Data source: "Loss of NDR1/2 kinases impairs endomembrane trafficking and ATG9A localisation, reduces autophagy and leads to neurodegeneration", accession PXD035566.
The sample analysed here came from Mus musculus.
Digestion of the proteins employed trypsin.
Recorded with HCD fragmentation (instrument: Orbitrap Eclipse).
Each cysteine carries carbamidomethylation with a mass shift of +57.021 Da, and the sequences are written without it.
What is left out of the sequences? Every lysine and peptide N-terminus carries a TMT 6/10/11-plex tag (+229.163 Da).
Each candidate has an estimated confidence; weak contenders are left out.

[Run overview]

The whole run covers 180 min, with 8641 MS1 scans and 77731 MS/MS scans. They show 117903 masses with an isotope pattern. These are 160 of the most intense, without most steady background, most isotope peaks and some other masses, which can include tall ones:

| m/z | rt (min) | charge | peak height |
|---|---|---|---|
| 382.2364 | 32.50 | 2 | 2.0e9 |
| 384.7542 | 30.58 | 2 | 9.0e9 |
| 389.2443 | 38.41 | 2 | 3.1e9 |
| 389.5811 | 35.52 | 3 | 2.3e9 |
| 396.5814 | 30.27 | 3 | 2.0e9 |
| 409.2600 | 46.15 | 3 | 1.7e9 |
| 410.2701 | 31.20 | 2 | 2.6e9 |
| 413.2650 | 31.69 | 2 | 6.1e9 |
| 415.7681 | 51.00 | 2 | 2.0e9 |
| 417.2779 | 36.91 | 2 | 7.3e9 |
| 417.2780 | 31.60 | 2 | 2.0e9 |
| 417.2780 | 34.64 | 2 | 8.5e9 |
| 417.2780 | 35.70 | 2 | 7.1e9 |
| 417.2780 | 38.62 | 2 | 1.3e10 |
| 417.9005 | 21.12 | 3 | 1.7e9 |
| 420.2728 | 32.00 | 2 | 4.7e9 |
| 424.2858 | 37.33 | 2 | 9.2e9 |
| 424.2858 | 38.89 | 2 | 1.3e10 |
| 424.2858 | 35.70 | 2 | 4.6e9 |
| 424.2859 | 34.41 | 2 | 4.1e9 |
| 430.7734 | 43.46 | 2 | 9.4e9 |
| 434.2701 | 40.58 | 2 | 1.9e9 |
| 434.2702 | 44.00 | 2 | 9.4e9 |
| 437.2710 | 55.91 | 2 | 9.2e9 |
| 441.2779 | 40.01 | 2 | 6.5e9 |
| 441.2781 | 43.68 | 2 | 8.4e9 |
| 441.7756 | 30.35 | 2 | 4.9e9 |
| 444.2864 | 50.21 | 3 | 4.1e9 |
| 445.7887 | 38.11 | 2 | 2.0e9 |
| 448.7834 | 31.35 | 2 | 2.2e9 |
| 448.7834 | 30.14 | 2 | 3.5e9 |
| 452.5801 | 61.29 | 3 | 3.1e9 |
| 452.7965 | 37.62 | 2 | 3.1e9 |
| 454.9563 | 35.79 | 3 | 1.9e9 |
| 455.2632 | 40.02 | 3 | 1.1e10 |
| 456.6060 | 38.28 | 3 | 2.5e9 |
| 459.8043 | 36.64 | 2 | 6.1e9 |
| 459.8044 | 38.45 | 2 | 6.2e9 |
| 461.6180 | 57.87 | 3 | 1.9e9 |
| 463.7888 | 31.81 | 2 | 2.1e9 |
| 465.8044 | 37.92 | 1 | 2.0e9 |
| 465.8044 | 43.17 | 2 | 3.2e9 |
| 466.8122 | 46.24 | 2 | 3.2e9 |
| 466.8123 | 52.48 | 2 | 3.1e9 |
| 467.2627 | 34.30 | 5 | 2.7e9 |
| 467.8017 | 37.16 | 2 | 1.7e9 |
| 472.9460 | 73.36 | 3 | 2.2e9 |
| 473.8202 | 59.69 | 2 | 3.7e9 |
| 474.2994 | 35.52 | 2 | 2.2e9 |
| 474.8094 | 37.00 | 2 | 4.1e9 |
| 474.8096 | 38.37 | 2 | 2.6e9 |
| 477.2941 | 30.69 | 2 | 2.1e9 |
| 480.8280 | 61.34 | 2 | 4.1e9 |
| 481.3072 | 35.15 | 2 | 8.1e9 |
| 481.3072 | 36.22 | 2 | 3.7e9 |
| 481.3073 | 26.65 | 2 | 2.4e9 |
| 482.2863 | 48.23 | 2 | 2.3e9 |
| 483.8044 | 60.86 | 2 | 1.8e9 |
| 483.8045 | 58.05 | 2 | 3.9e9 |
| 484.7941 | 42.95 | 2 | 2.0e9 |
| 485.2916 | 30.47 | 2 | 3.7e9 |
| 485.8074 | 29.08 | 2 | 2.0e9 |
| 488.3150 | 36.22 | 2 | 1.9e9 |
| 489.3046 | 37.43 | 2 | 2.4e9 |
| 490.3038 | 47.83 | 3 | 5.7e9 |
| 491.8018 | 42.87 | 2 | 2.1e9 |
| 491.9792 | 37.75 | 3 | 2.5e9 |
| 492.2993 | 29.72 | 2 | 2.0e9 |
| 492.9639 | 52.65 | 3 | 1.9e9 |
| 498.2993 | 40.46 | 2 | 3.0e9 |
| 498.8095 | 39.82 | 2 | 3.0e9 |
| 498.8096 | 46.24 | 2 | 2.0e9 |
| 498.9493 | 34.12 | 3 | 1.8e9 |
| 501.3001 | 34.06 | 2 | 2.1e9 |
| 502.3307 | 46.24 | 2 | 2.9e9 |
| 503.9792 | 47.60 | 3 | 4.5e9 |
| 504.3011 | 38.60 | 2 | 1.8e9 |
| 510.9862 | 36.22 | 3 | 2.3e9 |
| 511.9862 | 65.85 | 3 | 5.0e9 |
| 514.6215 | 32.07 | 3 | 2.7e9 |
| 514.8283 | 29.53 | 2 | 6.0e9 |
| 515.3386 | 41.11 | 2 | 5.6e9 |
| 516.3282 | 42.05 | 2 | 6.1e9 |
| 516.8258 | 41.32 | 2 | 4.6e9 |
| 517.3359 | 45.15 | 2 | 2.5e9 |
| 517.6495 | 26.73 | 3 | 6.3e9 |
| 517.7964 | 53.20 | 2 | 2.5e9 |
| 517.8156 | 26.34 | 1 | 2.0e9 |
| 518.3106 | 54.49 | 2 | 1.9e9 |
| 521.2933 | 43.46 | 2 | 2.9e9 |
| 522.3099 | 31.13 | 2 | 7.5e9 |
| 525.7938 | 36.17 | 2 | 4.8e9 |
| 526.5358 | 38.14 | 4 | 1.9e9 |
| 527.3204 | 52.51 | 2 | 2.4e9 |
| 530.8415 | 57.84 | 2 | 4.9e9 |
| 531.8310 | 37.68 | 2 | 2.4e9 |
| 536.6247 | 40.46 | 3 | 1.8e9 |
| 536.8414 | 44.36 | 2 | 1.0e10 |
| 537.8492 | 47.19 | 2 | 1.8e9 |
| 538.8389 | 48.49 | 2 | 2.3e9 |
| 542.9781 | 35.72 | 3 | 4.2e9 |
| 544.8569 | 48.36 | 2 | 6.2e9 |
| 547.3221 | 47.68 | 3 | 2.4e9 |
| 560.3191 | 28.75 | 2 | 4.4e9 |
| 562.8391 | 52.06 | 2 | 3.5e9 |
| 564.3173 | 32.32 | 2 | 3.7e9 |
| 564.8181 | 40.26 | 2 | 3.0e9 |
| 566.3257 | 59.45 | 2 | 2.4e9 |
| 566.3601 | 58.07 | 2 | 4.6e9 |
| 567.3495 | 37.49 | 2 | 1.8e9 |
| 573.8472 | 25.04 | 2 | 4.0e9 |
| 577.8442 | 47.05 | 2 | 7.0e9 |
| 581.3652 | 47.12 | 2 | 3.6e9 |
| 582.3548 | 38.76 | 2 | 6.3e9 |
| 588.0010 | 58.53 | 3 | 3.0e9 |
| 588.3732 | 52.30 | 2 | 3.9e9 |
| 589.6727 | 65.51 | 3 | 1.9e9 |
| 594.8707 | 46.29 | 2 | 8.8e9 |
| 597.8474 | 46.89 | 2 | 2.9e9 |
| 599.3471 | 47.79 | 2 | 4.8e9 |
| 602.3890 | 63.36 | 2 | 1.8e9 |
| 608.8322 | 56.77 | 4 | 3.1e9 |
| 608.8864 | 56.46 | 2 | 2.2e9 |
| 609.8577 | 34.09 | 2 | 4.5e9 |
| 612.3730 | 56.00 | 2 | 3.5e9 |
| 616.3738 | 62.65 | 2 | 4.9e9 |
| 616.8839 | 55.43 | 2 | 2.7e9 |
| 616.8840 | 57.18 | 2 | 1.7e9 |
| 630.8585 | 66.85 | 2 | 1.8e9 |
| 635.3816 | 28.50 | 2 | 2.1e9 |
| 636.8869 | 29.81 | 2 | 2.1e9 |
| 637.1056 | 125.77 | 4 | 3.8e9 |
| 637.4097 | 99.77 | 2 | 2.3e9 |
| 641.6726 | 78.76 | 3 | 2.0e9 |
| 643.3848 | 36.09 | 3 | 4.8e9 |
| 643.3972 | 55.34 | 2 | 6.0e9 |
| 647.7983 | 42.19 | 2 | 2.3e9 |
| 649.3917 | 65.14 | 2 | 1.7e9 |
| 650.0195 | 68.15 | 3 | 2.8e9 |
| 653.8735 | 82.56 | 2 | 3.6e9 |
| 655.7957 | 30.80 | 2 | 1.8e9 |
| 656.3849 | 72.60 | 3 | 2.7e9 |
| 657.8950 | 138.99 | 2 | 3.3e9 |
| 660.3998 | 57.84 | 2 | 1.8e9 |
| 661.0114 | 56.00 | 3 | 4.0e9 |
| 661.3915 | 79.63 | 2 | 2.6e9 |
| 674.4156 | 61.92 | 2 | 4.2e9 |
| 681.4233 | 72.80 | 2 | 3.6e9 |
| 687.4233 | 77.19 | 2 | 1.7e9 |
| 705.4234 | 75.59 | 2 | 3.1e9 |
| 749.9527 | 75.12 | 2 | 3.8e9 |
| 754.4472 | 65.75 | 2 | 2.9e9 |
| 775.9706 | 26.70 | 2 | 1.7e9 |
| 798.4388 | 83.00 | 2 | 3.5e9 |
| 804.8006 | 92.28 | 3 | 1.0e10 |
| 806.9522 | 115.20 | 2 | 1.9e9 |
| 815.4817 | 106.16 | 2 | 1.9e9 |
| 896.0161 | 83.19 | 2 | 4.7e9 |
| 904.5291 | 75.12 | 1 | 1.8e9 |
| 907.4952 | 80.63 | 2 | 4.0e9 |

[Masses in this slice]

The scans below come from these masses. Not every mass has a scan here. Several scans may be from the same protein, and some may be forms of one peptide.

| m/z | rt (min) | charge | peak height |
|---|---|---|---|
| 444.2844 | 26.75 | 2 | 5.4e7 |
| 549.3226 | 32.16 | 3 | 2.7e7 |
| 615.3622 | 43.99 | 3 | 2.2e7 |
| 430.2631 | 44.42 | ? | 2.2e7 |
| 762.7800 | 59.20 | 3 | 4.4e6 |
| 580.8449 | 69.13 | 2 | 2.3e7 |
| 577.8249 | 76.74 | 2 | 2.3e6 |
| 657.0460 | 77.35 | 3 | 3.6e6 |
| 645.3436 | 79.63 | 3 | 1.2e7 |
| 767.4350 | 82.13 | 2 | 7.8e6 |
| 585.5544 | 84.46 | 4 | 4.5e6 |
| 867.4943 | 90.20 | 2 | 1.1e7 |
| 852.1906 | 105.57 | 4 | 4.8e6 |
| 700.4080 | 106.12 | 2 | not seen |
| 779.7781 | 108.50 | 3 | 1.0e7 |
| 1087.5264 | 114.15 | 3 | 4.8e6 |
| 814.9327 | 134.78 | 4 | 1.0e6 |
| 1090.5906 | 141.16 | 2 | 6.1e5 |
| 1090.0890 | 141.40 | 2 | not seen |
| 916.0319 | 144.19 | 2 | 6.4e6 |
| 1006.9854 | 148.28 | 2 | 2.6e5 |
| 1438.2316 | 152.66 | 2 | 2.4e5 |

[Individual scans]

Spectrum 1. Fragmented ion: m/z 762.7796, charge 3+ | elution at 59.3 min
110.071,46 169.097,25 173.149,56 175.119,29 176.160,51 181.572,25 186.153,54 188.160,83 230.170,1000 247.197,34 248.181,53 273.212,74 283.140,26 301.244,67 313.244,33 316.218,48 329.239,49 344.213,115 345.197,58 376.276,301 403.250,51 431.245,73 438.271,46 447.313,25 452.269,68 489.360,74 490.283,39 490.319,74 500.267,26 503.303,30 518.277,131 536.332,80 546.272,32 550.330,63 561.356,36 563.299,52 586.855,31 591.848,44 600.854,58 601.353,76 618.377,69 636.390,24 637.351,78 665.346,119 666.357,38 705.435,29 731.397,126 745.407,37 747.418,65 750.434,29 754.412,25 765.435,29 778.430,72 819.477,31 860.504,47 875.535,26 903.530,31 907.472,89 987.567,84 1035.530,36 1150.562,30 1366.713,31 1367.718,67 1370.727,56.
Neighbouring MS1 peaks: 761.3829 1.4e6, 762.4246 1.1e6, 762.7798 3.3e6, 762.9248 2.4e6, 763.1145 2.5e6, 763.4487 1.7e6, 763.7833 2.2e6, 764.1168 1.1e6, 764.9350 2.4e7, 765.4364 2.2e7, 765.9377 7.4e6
Annotation: 376.276 = y1, 489.360 = y2, 705.435 = y4, 819.477 = y5, 987.567 = y7, 345.197 = b1, 546.272 = b3, 903.530 = b4, 452.269 = b4(2+), 550.330 = b6(2+), 600.854 = b7(2+), 344.213 = y4-H2O(2+), 591.848 = b7-H2O(2+), 518.277 = a3, 875.535 = a4, 283.140 = int. PAN, 230.170 = whole tag, 601.353 = b7(2+)+i
Plausible peptides:
1. DSNKPVTVPANSEIK 0.99
Probable co-eluting peptide: NSSFLEQNK (2+, m/z 762.92): 431.245 = b2, 490.319 = y2, 618.377 = y3, 665.346 = b4, 747.418 = y4, 778.430 = b5, 860.504 = y5, 907.472 = b6, 1035.530 = b7

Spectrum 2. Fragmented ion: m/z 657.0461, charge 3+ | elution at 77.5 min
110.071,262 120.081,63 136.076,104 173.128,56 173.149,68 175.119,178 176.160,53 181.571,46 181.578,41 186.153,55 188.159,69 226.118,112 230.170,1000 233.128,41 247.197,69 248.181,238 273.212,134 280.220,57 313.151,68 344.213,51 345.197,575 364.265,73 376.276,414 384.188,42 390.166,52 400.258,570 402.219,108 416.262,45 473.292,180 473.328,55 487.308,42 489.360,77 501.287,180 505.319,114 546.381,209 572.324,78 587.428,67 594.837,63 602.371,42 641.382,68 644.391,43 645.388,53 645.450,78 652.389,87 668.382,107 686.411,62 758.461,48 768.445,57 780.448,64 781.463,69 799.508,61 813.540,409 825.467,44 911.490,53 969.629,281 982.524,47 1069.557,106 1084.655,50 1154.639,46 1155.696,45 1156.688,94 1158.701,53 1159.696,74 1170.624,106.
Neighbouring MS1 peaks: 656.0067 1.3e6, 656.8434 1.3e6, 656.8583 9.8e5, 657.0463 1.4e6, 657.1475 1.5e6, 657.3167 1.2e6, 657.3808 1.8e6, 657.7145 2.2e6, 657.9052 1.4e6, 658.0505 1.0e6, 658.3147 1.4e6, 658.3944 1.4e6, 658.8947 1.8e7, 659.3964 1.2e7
Annotation: 376.276 = y1, 505.319 = y2, 668.382 = y3, 781.463 = y4, 1170.624 = y7, 587.428 = b1, 799.508 = b3, 400.258 = b3(2+), 594.837 = b6(2+), 487.308 = y2-H2O, 390.166 = int. PYE, 136.076 = Imm-Y, 230.170 = whole tag
Plausible peptides:
1. KPDPYELYEK 0.99

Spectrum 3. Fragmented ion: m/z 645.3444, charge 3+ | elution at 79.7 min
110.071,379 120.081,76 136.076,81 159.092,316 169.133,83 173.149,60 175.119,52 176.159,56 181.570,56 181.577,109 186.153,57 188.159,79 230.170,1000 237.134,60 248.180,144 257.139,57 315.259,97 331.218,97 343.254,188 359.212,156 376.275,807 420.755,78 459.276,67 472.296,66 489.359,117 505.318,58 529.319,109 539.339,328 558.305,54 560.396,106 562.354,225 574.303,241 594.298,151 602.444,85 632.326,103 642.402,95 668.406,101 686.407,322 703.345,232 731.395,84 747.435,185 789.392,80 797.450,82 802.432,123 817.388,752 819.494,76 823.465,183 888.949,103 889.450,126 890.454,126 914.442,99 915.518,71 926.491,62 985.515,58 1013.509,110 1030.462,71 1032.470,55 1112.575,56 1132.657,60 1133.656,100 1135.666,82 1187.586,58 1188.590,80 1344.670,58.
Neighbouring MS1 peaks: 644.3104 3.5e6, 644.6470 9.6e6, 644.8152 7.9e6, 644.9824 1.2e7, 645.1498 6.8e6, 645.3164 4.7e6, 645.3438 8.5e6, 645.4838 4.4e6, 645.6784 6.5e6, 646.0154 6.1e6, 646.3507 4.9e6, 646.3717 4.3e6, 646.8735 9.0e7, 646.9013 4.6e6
Annotation: 376.275 = y1, 562.354 = y2, 747.435 = y4, 703.345 = y9(2+), 343.254 = b1, 1187.586 = b7, 594.298 = b7(2+), 668.406 = b3-NH3, 797.450 = b4-NH3, 926.491 = b5-NH3, 315.259 = a1, 159.092 = Imm-W, 230.170 = whole tag, 1188.590 = b7+i
Plausible peptides:
1. LWREEEDGQWK 0.99

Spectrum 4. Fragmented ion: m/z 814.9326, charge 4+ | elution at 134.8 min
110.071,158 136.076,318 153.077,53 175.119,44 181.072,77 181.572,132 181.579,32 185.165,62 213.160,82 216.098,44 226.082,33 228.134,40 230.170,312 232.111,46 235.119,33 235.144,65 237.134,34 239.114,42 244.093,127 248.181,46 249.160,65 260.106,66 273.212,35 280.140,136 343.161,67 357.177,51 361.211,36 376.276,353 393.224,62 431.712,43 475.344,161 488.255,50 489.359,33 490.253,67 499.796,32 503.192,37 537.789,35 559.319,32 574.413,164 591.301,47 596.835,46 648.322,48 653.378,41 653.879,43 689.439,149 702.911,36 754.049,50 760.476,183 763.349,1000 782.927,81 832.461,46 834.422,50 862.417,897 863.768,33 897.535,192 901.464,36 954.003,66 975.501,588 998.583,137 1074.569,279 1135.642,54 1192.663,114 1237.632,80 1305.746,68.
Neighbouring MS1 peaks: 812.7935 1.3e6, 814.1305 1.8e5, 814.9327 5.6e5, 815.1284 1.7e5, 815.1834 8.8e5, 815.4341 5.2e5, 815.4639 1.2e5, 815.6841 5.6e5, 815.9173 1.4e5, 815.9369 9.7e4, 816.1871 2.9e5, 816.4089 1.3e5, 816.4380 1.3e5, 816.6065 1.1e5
Annotation: 376.276 = y1, 475.344 = y2, 574.413 = y3, 689.439 = y4, 760.476 = y5, 897.535 = y6, 998.583 = y7, 499.796 = y7(2+), 1135.642 = y8, 1192.663 = y9, 596.835 = y9(2+), 1305.746 = y10, 653.378 = y10(2+), 702.911 = y11(2+), 782.927 = y12(2+), 832.461 = y13(2+), 954.003 = y15(2+), 361.211 = b1, 490.253 = b2, 591.301 = b3, 648.322 = b4, 763.349 = b5, 862.417 = b6, 975.501 = b7, 1074.569 = b8, 1237.632 = b9, 559.319 = y8-H2O(2+), 834.422 = a6, 185.165 = int. VI-CO, 213.160 = int. VI, 216.098 = int. NE-CO, 226.082 = int. NE-H2O, 228.134 = int. IN, 232.111 = int. VC-CO, 239.114 = int. HT, 244.093 = int. NE, 260.106 = int. VC, 343.161 = int. NEV, 357.177 = int. INE, 503.192 = int. NEVC, 110.071 = Imm-H, 136.076 = Imm-Y, 230.170 = whole tag, 653.879 = y10(2+)+i
Plausible peptides:
1. METGDVIVYINEVCVLGHTHADVVK 0.99

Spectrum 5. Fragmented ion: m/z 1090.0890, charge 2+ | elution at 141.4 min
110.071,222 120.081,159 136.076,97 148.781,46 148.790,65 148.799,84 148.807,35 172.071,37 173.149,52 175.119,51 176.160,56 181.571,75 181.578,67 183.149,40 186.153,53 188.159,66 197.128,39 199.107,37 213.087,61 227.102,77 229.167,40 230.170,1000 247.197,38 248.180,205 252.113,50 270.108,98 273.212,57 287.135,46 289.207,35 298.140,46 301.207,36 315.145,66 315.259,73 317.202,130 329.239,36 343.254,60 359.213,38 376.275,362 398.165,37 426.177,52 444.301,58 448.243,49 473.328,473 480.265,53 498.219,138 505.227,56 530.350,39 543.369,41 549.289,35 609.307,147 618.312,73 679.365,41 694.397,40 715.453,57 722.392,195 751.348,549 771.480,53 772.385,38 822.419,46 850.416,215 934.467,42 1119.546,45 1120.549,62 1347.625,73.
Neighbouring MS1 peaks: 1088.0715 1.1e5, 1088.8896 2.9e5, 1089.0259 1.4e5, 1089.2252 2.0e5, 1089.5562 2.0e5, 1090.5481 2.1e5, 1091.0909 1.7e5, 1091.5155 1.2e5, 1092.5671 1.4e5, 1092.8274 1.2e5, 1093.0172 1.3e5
Annotation: 376.275 = y1, 473.328 = y2, 317.202 = b1, 448.243 = b2, 549.289 = b3, 751.348 = b5, 850.416 = b6, 1347.625 = b11, 618.312 = b4-H2O, 289.207 = a1, 822.419 = a6, 270.108 = int. PGD, 498.219 = int. PGDLD, 120.081 = Imm-F, 230.170 = whole tag
Plausible peptides:
1. SMTSDVPGDLDFLVPK 0.99

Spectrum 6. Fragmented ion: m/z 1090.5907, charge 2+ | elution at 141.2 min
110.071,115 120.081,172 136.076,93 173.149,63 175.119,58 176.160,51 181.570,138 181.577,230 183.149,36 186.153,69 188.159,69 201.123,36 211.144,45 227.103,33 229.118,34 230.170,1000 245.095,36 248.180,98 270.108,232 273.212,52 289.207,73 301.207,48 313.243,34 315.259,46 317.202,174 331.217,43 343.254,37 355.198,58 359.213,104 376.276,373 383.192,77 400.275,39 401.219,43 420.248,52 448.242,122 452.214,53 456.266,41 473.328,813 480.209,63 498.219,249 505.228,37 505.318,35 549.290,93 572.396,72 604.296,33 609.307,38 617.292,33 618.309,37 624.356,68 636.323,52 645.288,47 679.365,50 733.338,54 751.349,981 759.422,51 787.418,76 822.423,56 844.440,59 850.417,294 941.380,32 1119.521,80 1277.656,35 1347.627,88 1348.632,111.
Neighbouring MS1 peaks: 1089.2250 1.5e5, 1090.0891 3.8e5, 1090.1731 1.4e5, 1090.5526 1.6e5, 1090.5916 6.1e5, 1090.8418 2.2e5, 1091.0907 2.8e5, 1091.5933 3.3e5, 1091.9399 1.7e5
Annotation: 376.276 = y1, 473.328 = y2, 572.396 = y3, 317.202 = b1, 448.242 = b2, 549.290 = b3, 636.323 = b4, 751.349 = b5, 850.417 = b6, 1119.521 = b9, 1347.627 = b11, 618.309 = b4-H2O, 733.338 = b5-H2O, 289.207 = a1, 420.248 = a2, 822.423 = a6, 201.123 = int. DL-CO, 229.118 = int. DL, 270.108 = int. PGD, 383.192 = int. PGDL, 498.219 = int. PGDLD, 645.288 = int. PGDLDF, 120.081 = Imm-F, 230.170 = whole tag, 1348.632 = b11+i
Plausible peptides:
1. SMTSDVPGDLDFLVPK at M+1 0.99

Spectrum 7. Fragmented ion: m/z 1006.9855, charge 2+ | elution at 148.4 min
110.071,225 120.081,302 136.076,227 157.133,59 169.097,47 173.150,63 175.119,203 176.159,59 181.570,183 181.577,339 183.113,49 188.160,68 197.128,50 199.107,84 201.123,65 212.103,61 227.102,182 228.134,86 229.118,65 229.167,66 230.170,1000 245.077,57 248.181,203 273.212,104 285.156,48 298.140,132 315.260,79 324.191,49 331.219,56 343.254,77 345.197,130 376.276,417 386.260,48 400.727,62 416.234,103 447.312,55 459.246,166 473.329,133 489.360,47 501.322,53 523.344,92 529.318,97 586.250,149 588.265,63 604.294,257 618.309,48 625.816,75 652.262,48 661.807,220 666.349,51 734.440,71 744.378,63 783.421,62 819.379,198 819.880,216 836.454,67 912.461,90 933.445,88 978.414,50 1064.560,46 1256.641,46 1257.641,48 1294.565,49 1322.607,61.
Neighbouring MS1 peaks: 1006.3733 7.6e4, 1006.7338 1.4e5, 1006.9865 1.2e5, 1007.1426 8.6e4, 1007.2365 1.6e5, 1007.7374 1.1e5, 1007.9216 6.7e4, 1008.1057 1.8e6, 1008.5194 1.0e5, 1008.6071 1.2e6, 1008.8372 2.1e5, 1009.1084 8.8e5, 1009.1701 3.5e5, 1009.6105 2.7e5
Annotation: none
Plausible peptides: not identified

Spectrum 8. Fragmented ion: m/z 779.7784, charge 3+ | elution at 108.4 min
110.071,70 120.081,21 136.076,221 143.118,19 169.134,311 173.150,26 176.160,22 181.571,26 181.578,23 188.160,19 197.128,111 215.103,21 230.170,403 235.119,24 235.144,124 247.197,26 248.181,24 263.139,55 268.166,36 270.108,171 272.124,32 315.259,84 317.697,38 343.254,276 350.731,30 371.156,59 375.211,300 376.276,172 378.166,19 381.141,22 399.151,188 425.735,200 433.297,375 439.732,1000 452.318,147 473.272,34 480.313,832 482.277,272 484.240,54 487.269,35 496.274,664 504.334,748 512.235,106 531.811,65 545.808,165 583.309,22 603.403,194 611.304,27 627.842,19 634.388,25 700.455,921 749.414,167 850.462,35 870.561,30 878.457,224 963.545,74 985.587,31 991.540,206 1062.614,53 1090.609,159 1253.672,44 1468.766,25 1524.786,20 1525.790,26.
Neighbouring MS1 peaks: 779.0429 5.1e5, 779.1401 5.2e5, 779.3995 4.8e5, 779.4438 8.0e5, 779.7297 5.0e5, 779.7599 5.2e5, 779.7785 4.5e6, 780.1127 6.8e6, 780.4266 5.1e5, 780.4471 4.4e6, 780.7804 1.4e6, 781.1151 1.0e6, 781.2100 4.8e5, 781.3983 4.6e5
Annotation: 376.276 = y1, 433.297 = y2, 504.334 = y3, 603.403 = y4, 700.455 = y5, 350.731 = y5(2+), 870.561 = y7, 985.587 = y8, 343.254 = b1, 480.313 = b2, 634.388 = b4, 317.697 = b4(2+), 749.414 = b5, 375.211 = b5(2+), 878.457 = b6, 439.732 = b6(2+), 991.540 = b7, 496.274 = b7(2+), 1090.609 = b8, 545.808 = b8(2+), 1253.672 = b9, 1524.786 = b12, 487.269 = b7-H2O(2+), 315.259 = a1, 452.318 = a2, 850.462 = a6, 963.545 = a7, 1062.614 = a8, 169.134 = int. PV-CO, 197.128 = int. PV, 215.103 = int. VD, 235.119 = int. HP, 235.144 = int. VY-CO, 263.139 = int. VY, 268.166 = int. GIP, 270.108 = int. PGD, 272.124 = int. VDG, 378.166 = int. YVD, 399.151 = int. PGDE, 512.235 = int. PGDEL, 611.304 = int. PGDELV, 110.071 = Imm-H, 136.076 = Imm-Y, 230.170 = whole tag, 1525.790 = b12+i
Plausible peptides:
1. LHPGDELVYVDGIPVAGK 0.99

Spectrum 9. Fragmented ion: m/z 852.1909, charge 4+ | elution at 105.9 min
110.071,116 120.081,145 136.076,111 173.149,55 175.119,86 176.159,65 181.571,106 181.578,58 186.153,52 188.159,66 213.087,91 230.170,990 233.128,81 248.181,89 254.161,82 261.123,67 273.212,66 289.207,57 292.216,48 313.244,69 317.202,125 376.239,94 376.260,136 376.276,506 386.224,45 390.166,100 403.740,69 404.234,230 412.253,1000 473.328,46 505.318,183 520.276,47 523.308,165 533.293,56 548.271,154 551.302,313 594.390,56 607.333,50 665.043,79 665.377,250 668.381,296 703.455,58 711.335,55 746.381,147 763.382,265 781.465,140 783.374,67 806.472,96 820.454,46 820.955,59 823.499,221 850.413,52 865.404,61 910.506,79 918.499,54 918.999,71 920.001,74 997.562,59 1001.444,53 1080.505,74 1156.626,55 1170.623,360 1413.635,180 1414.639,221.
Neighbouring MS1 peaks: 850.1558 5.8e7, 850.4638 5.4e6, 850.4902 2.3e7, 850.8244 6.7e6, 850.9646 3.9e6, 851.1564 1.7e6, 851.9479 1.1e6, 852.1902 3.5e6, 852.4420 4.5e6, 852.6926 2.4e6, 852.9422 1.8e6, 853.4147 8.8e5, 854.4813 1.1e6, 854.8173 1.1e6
Against scan 2, the neutral mass is about 1436.62 Da heavier. Recurring here: that scan's y1, y2, y3, y4 and y7.
Annotation: 376.276 = y1, 505.318 = y2, 668.381 = y3, 781.465 = y4, 910.506 = y5, 1170.623 = y7, 665.043 = y12(3+), 317.202 = b1, 404.234 = b2, 551.302 = b3, 763.382 = b5, 850.413 = b6, 1080.505 = b8, 1413.635 = b11, 386.224 = b2-H2O, 533.293 = b3-H2O, 289.207 = a1, 376.239 = a2, 523.308 = a3, 390.166 = int. PYE, 823.499 = int. PRKPD, 120.081 = Imm-F, 136.076 = Imm-Y, 230.170 = whole tag, 1414.639 = b11+i
Plausible peptides:
1. SSFPDSTEAFDPRKPDPYELYEK 0.99

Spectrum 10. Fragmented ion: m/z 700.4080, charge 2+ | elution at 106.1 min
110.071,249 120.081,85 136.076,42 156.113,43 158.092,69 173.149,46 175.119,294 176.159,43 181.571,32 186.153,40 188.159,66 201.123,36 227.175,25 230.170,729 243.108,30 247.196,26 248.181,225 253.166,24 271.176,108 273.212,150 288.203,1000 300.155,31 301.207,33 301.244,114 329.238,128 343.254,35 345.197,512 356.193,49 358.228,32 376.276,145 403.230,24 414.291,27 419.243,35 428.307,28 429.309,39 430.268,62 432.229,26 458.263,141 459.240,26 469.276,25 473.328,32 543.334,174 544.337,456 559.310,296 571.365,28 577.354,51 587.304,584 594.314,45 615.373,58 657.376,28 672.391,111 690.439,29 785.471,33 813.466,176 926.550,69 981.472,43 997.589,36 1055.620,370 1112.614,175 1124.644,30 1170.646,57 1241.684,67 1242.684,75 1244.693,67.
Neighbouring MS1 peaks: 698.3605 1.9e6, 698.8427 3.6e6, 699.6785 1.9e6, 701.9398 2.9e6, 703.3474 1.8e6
Annotation: 175.119 = y1, 288.203 = y2, 403.230 = y3, 1055.620 = y10, 345.197 = b1, 459.240 = b3, 587.304 = b4, 813.466 = b6, 926.550 = b7, 997.589 = b8, 1112.614 = b9, 158.092 = y1-NH3, 271.176 = y2-NH3, 785.471 = a6, 227.175 = int. IL, 243.108 = int. GGQ, 300.155 = int. IAD, 356.193 = int. GGQI, 230.170 = whole tag
Plausible peptides:
1. N[+0.9840]GGQILIADLR 0.99

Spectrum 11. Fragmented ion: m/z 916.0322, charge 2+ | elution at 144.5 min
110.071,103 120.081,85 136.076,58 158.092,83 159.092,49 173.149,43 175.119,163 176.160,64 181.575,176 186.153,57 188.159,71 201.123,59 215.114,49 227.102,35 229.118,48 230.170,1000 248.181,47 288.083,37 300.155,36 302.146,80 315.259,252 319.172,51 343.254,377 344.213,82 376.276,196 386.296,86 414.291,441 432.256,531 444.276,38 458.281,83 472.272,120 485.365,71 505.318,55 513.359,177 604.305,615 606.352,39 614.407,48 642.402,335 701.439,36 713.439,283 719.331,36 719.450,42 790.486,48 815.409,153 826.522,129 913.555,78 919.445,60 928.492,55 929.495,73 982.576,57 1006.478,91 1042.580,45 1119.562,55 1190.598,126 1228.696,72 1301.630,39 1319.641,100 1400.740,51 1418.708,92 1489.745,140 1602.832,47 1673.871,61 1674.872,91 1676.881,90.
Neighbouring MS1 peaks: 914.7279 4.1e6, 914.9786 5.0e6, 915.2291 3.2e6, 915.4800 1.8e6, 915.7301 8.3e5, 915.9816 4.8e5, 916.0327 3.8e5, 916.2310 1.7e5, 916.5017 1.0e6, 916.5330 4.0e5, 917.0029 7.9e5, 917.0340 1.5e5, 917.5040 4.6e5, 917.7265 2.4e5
Annotation: 376.276 = y1, 505.318 = y2, 719.450 = y4, 790.486 = y5, 344.213 = b1, 472.272 = b2, 815.409 = b5, 928.492 = b6, 701.439 = y4-H2O, 444.276 = a2, 230.170 = whole tag
Plausible peptides:
1. NQVEDLLATLEK 0.90
Probable co-eluting peptide: LAVEALSSLDGDLSGR (2+, m/z 916.50): 175.119 = y1, 319.172 = y3, 414.291 = b2, 432.256 = y4, 513.359 = b3, 604.305 = y6, 642.402 = b4, 713.439 = b5, 719.331 = y7, 826.522 = b6, 913.555 = b7, 919.445 = y9, 1006.478 = y10, 1119.562 = y11, 1190.598 = y12, 1228.696 = b10, 1319.641 = y13, 1400.740 = b12, 1418.708 = y14, 1489.745 = y15

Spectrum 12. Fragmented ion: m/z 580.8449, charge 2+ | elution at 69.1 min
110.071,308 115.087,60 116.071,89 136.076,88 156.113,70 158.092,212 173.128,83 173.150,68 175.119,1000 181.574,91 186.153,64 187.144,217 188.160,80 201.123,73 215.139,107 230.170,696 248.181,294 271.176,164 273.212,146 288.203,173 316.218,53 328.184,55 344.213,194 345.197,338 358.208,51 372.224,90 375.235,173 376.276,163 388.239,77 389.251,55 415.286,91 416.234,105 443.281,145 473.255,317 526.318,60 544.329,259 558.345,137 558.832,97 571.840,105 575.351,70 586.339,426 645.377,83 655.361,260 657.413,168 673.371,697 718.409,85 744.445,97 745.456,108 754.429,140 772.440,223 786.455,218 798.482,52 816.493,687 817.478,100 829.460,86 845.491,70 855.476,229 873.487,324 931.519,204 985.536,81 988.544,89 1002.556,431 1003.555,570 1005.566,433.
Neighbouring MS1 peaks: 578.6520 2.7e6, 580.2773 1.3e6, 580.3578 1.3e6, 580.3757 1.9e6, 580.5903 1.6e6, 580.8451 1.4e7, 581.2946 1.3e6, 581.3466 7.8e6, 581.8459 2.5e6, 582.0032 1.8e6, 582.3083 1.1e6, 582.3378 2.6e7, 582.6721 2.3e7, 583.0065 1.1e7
Annotation: 175.119 = y1, 288.203 = y2, 389.251 = y3, 575.351 = y5, 745.456 = y7, 816.493 = y8, 345.197 = b1, 416.234 = b2, 473.255 = b3, 586.339 = b4, 673.371 = b5, 772.440 = b6, 873.487 = b7, 158.092 = y1-NH3, 271.176 = y2-NH3, 372.224 = y3-NH3, 798.482 = y8-H2O, 655.361 = b5-H2O, 754.429 = b6-H2O, 855.476 = b7-H2O, 388.239 = a2, 558.345 = a4, 645.377 = a5, 744.445 = a6, 845.491 = a7, 571.840 = prec-H2O(2+), 173.128 = int. LS-CO, 187.144 = int. TL-CO, 201.123 = int. LS, 215.139 = int. TL, 230.170 = whole tag
Plausible peptides:
1. DAGLSVTLR 0.99

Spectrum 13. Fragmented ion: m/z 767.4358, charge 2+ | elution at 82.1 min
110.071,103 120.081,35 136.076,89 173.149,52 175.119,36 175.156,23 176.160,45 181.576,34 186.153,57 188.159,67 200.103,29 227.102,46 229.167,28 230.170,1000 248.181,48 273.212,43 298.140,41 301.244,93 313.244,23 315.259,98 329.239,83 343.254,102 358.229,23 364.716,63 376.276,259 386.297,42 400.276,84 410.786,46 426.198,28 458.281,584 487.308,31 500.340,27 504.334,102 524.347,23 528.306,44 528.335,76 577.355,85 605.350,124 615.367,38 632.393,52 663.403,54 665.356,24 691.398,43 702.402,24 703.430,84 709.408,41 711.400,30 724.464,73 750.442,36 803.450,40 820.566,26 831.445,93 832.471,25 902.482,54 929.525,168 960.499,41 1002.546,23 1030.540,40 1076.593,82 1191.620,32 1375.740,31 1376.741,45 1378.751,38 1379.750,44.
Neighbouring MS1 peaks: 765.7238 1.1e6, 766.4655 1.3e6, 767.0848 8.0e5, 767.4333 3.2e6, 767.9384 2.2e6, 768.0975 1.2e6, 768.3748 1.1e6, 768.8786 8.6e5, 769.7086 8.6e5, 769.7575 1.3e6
Annotation: 376.276 = y1, 504.334 = y2, 632.393 = y3, 703.430 = y4, 832.471 = y5, 929.525 = y6, 1076.593 = y7, 1191.620 = y8, 343.254 = b1, 458.281 = b2, 605.350 = b3, 702.402 = b4, 831.445 = b5, 902.482 = b6, 1030.540 = b7, 487.308 = y2-NH3, 615.367 = y3-NH3, 315.259 = a1, 577.355 = a3, 803.450 = a5, 1002.546 = a7, 200.103 = int. AQ, 227.102 = int. PE, 298.140 = int. PEA, 426.198 = int. PEAQ, 120.081 = Imm-F, 230.170 = whole tag
Plausible peptides:
1. LDFPEAQQK 0.99

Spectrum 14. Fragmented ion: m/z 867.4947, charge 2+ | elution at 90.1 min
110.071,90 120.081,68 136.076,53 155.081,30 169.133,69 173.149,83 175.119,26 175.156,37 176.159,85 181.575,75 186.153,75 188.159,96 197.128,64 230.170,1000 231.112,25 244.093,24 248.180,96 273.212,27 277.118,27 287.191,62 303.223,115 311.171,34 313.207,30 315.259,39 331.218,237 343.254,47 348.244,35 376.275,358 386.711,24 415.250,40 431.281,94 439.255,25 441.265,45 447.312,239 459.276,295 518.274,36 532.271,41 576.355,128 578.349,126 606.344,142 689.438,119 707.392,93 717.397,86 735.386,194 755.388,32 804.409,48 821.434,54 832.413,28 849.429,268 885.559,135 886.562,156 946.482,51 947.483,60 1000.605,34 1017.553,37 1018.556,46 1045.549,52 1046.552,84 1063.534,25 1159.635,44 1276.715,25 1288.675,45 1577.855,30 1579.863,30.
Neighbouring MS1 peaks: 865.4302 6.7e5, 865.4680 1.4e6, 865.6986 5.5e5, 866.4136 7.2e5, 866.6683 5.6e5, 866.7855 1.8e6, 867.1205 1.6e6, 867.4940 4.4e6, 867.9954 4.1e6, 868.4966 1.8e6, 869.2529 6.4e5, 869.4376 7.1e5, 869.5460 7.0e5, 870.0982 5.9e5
Annotation: 376.275 = y1, 447.312 = y2, 576.355 = y3, 689.438 = y4, 885.559 = y6, 331.218 = b1, 459.276 = b2, 606.344 = b3, 735.386 = b4, 849.429 = b5, 946.482 = b6, 1045.549 = b7, 441.265 = b2-H2O, 303.223 = a1, 431.281 = a2, 578.349 = a3, 707.392 = a4, 821.434 = a5, 1017.553 = a7, 169.133 = int. PV-CO, 197.128 = int. PV, 244.093 = int. EN, 277.118 = int. FE, 311.171 = int. NPV, 439.255 = int. PVLE, 120.081 = Imm-F, 230.170 = whole tag, 947.483 = b6+i, 1018.556 = a7+i
Plausible peptides:
1. TQFENPVLEAK 0.99

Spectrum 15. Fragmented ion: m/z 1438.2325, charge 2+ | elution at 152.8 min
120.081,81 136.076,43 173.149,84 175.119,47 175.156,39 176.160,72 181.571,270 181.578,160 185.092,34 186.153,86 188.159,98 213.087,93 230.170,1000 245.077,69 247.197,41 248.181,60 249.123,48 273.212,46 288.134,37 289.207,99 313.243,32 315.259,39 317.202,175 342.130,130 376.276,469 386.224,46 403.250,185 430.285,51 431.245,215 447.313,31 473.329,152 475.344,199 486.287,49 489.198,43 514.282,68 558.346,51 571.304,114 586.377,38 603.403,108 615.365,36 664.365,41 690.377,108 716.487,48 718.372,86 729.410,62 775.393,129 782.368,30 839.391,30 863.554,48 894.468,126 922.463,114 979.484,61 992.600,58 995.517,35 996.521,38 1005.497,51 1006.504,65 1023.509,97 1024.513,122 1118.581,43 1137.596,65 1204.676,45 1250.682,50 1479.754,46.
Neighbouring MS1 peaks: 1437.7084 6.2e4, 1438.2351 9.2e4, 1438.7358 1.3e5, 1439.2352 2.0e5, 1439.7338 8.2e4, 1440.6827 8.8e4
Annotation: 376.276 = y1, 475.344 = y2, 603.403 = y3, 716.487 = y4, 863.554 = y5, 992.600 = y6, 1204.676 = y8, 317.202 = b1, 431.245 = b2, 782.368 = b5, 839.391 = b6, 586.377 = y3-NH3, 514.282 = b3-CH4SO, 571.304 = b4-CH4SO, 718.372 = b5-CH4SO, 775.393 = b6-CH4SO, 922.463 = b7-CH4SO, 1023.509 = b8-CH4SO, 289.207 = a1, 403.250 = a2, 342.130 = int. DEP, 489.198 = int. PDEF, 120.081 = Imm-F, 230.170 = whole tag, 1024.513 = b8-CH4SO+i
Plausible peptides:
1. SNM[+15.9949]GFGFTIIGGDEPDEFLQVK 0.99

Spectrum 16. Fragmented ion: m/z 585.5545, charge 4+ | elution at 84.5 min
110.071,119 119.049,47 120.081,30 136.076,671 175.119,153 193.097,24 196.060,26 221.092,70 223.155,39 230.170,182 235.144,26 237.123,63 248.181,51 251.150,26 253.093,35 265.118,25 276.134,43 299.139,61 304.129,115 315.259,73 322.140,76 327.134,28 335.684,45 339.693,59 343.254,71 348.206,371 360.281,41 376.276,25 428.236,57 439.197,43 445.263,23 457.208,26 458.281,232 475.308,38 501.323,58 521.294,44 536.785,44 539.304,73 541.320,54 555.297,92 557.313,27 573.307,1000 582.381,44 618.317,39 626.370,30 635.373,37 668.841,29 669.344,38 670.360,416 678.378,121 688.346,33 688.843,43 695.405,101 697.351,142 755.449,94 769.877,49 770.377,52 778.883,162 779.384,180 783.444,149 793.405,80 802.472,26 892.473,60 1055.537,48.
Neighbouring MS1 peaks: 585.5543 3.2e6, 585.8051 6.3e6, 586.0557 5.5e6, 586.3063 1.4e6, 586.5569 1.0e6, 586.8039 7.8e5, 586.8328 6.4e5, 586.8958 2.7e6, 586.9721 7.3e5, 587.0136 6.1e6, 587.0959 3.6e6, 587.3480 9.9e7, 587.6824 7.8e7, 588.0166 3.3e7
Annotation: 175.119 = y1, 445.263 = y3, 695.405 = y5, 348.206 = y5(2+), 536.785 = y8(2+), 618.317 = y9(2+), 668.841 = y10(2+), 697.351 = y11(2+), 778.883 = y12(2+), 343.254 = b1, 458.281 = b2, 573.307 = b3, 670.360 = b4, 783.444 = b5, 428.236 = y3-NH3, 541.320 = y4-NH3, 678.378 = y5-NH3, 339.693 = y5-NH3(2+), 793.405 = y6-NH3, 892.473 = y7-NH3, 1055.537 = y8-NH3, 688.346 = y11-H2O(2+), 688.843 = y11-NH3(2+), 769.877 = y12-H2O(2+), 770.377 = y12-NH3(2+), 555.297 = b3-H2O, 315.259 = a1, 755.449 = a5, 193.097 = int. YG-CO, 221.092 = int. YG, 223.155 = int. HI-CO, 237.123 = int. TY-CO, 251.150 = int. HI, 253.093 = int. DH, 265.118 = int. TY, 299.139 = int. YY-CO, 304.129 = int. YGT-H2O, 322.140 = int. YGT, 327.134 = int. YY, 521.294 = int. HINR, 110.071 = Imm-H, 136.076 = Imm-Y, 230.170 = whole tag, 669.344 = y10(2+)+i, 779.384 = y12(2+)+i
Plausible peptides:
1. IDDPIYGTYYVDHINRR 0.99

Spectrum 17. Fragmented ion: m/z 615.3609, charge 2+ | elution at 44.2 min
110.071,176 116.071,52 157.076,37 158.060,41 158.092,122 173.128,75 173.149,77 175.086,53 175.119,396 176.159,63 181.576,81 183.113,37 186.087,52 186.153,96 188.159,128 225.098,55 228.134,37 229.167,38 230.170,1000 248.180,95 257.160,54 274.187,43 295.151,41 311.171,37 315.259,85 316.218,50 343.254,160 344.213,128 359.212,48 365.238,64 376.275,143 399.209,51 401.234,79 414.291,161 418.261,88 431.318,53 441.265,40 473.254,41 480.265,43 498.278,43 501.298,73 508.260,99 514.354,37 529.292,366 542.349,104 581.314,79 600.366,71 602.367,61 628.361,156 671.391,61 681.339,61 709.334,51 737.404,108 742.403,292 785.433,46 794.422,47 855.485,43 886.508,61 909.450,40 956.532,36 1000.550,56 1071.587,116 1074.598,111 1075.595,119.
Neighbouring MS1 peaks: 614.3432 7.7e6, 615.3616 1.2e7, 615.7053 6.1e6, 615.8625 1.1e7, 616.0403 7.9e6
Annotation: 175.119 = y1, 274.187 = y2, 602.367 = y5, 886.508 = y8, 344.213 = b1, 401.234 = b2, 529.292 = b3, 628.361 = b4, 742.403 = b5, 855.485 = b6, 956.532 = b7, 158.092 = y1-NH3, 257.160 = y2-NH3, 316.218 = a1, 501.298 = a3, 600.366 = a4, 230.170 = whole tag
Plausible peptides:
1. NGQVNLTVR 0.99

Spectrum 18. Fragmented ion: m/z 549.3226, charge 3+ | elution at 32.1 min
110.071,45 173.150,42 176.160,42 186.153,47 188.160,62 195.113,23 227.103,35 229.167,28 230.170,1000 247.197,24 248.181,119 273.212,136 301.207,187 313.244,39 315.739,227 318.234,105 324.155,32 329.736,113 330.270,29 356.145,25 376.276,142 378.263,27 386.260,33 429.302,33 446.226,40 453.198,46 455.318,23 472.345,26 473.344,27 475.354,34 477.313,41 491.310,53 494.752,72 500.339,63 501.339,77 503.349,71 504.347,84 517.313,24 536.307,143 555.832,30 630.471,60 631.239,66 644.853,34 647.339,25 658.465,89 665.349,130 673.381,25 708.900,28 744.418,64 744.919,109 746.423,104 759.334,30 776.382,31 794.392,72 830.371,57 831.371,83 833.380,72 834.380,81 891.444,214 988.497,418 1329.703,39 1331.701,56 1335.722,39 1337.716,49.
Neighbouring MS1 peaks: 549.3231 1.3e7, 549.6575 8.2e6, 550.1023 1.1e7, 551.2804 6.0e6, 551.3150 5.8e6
Annotation: 376.276 = y1, 536.307 = y2, 665.349 = y3, 794.392 = y4, 891.444 = y5, 446.226 = y5(2+), 988.497 = y6, 494.752 = y6(2+), 673.381 = y7(2+), 301.207 = b1, 658.465 = b2, 329.736 = b2(2+), 378.263 = b3(2+), 491.310 = b5(2+), 555.832 = b6(2+), 647.339 = y3-H2O, 776.382 = y4-H2O, 273.212 = a1, 630.471 = a2, 324.155 = int. PPE, 356.145 = int. PEE, 453.198 = int. PPEE, 230.170 = whole tag
Plausible peptides:
1. AKPPEECK 0.99

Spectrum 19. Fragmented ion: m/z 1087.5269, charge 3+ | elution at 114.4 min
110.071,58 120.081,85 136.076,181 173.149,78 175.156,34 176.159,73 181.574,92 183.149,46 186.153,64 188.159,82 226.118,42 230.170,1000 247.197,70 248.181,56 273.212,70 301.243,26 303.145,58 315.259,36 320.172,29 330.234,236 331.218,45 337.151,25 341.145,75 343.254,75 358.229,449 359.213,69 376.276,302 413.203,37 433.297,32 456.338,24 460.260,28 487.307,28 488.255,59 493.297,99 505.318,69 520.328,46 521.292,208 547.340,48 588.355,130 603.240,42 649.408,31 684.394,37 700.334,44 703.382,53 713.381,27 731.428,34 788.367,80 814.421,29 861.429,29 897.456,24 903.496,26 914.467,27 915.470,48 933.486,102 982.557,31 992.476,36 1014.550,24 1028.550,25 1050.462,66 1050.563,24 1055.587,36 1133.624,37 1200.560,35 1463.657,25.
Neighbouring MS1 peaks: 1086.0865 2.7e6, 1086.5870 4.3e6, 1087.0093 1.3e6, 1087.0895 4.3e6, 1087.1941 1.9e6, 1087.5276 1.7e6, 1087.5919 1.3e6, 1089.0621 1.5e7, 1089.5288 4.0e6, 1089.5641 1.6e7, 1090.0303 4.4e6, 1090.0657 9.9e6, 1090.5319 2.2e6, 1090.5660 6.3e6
Annotation: 376.276 = y1, 505.318 = y2, 358.229 = b1, 521.292 = b2, 731.428 = b4, 933.486 = b6, 487.307 = y2-H2O, 588.355 = y3-CH4SO, 703.382 = y4-CH4SO, 903.496 = y6-CH4SO, 1050.563 = y7-CH4SO, 915.470 = b6-H2O, 330.234 = a1, 493.297 = a2, 341.145 = int. PQD, 413.203 = int. PLSD, 603.240 = int. PQDFD, 120.081 = Imm-F, 136.076 = Imm-Y, 230.170 = whole tag
Plausible peptides:
1. QYPLSDYRQPQDFDYFTVDM[+15.9949]EK at M+1 0.85
2. other 0.15

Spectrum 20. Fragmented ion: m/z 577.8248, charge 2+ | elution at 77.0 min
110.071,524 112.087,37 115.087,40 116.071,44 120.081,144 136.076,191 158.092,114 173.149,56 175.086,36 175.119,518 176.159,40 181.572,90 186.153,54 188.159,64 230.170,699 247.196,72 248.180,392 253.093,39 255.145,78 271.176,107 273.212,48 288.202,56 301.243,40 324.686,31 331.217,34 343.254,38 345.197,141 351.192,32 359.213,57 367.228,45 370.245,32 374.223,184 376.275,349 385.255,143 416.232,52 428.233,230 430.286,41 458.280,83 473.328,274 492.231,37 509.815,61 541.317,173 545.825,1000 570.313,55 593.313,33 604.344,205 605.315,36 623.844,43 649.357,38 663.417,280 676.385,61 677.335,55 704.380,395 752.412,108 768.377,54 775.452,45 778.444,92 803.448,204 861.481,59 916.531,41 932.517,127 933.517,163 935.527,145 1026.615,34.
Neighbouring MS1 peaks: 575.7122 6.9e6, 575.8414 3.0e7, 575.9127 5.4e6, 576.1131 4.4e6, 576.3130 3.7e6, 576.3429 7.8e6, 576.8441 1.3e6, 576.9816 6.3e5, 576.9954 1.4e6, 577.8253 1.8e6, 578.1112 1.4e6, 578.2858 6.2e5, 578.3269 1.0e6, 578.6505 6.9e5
Annotation: 175.119 = y1, 288.202 = y2, 663.417 = y5, 778.444 = y6, 492.231 = b2, 605.315 = b3, 768.377 = b4, 158.092 = y1-NH3, 271.176 = y2-NH3, 370.245 = y3-NH3, 428.233 = b2-CH4SO, 541.317 = b3-CH4SO, 704.380 = b4-CH4SO, 803.448 = b5-CH4SO, 916.531 = b6-CH4SO, 545.825 = prec-CH4SO(2+), 112.087 = Imm-R-NH3, 136.076 = Imm-Y, 230.170 = whole tag
Plausible peptides:
1. M[+15.9949]DLYVLR 0.99

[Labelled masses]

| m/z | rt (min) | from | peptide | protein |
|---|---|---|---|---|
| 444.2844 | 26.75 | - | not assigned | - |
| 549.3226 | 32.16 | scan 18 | AKPPEECK | Magi2 |
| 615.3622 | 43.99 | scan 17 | NGQVNLTVR | Magi2 |
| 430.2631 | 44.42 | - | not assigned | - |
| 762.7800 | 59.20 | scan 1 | DSNKPVTVPANSEIK | Znf638 |
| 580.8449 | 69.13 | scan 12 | DAGLSVTLR | Magi2 |
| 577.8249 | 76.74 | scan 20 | M[+15.9949]DLYVLR | Magi2 (or a close relative) |
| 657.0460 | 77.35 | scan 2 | KPDPYELYEK | Magi2 |
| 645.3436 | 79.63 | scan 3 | LWREEEDGQWK | Sec13 |
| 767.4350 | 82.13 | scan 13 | LDFPEAQQK | Znf638 |
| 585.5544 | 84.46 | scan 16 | IDDPIYGTYYVDHINRR | Magi2 |
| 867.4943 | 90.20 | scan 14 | TQFENPVLEAK | Magi2 |
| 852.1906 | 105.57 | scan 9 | SSFPDSTEAFDPRKPDPYELYEK | Magi2 |
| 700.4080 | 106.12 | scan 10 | N[+0.9840]GGQILIADLR | Sec13 |
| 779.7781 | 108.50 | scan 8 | LHPGDELVYVDGIPVAGK | Magi2 |
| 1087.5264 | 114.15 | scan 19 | QYPLSDYRQPQDFDYFTVDM[+15.9949]EK at M+1 | Magi2 |
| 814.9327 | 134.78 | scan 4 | METGDVIVYINEVCVLGHTHADVVK | Magi2 |
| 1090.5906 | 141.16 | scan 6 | SMTSDVPGDLDFLVPK at M+1 | Znf638 |
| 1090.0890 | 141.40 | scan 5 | SMTSDVPGDLDFLVPK | Znf638 |
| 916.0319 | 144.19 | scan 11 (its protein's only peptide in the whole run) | NQVEDLLATLEK | Ncstn (rests on one peptide) |
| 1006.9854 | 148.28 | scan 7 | not assigned | - |
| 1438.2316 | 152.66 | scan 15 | SNM[+15.9949]GFGFTIIGGDEPDEFLQVK | Magi2 |

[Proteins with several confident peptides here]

- Scans 1, 5, 6 and 13: 3 peptides of Zinc finger protein 638 (Znf638, Q61464). These scans cover residues 87-95, 852-866 and 1892-1907 of its 1960 residues.
- Scans 2, 4, 8, 9, 12, 14, 15, 16, 17, 18, 19 and 20: 12 peptides of Membrane-associated guanylate kinase, WW and PDZ domain-containing protein 2 (Magi2, Q9WVQ1). These scans cover residues 338-345, 356-383, 431-452, 466-490, 725-747, 818-835, 850-858, 996-1004, 1123-1144 and 1161-1167 of its 1275 residues. 1 of the peptides could also come from a close relative.
- Scans 3 and 10: 2 peptides of Protein SEC13 homolog (Sec13, Q9D1M0). These scans cover residues 44-54 and 193-203 of its 322 residues.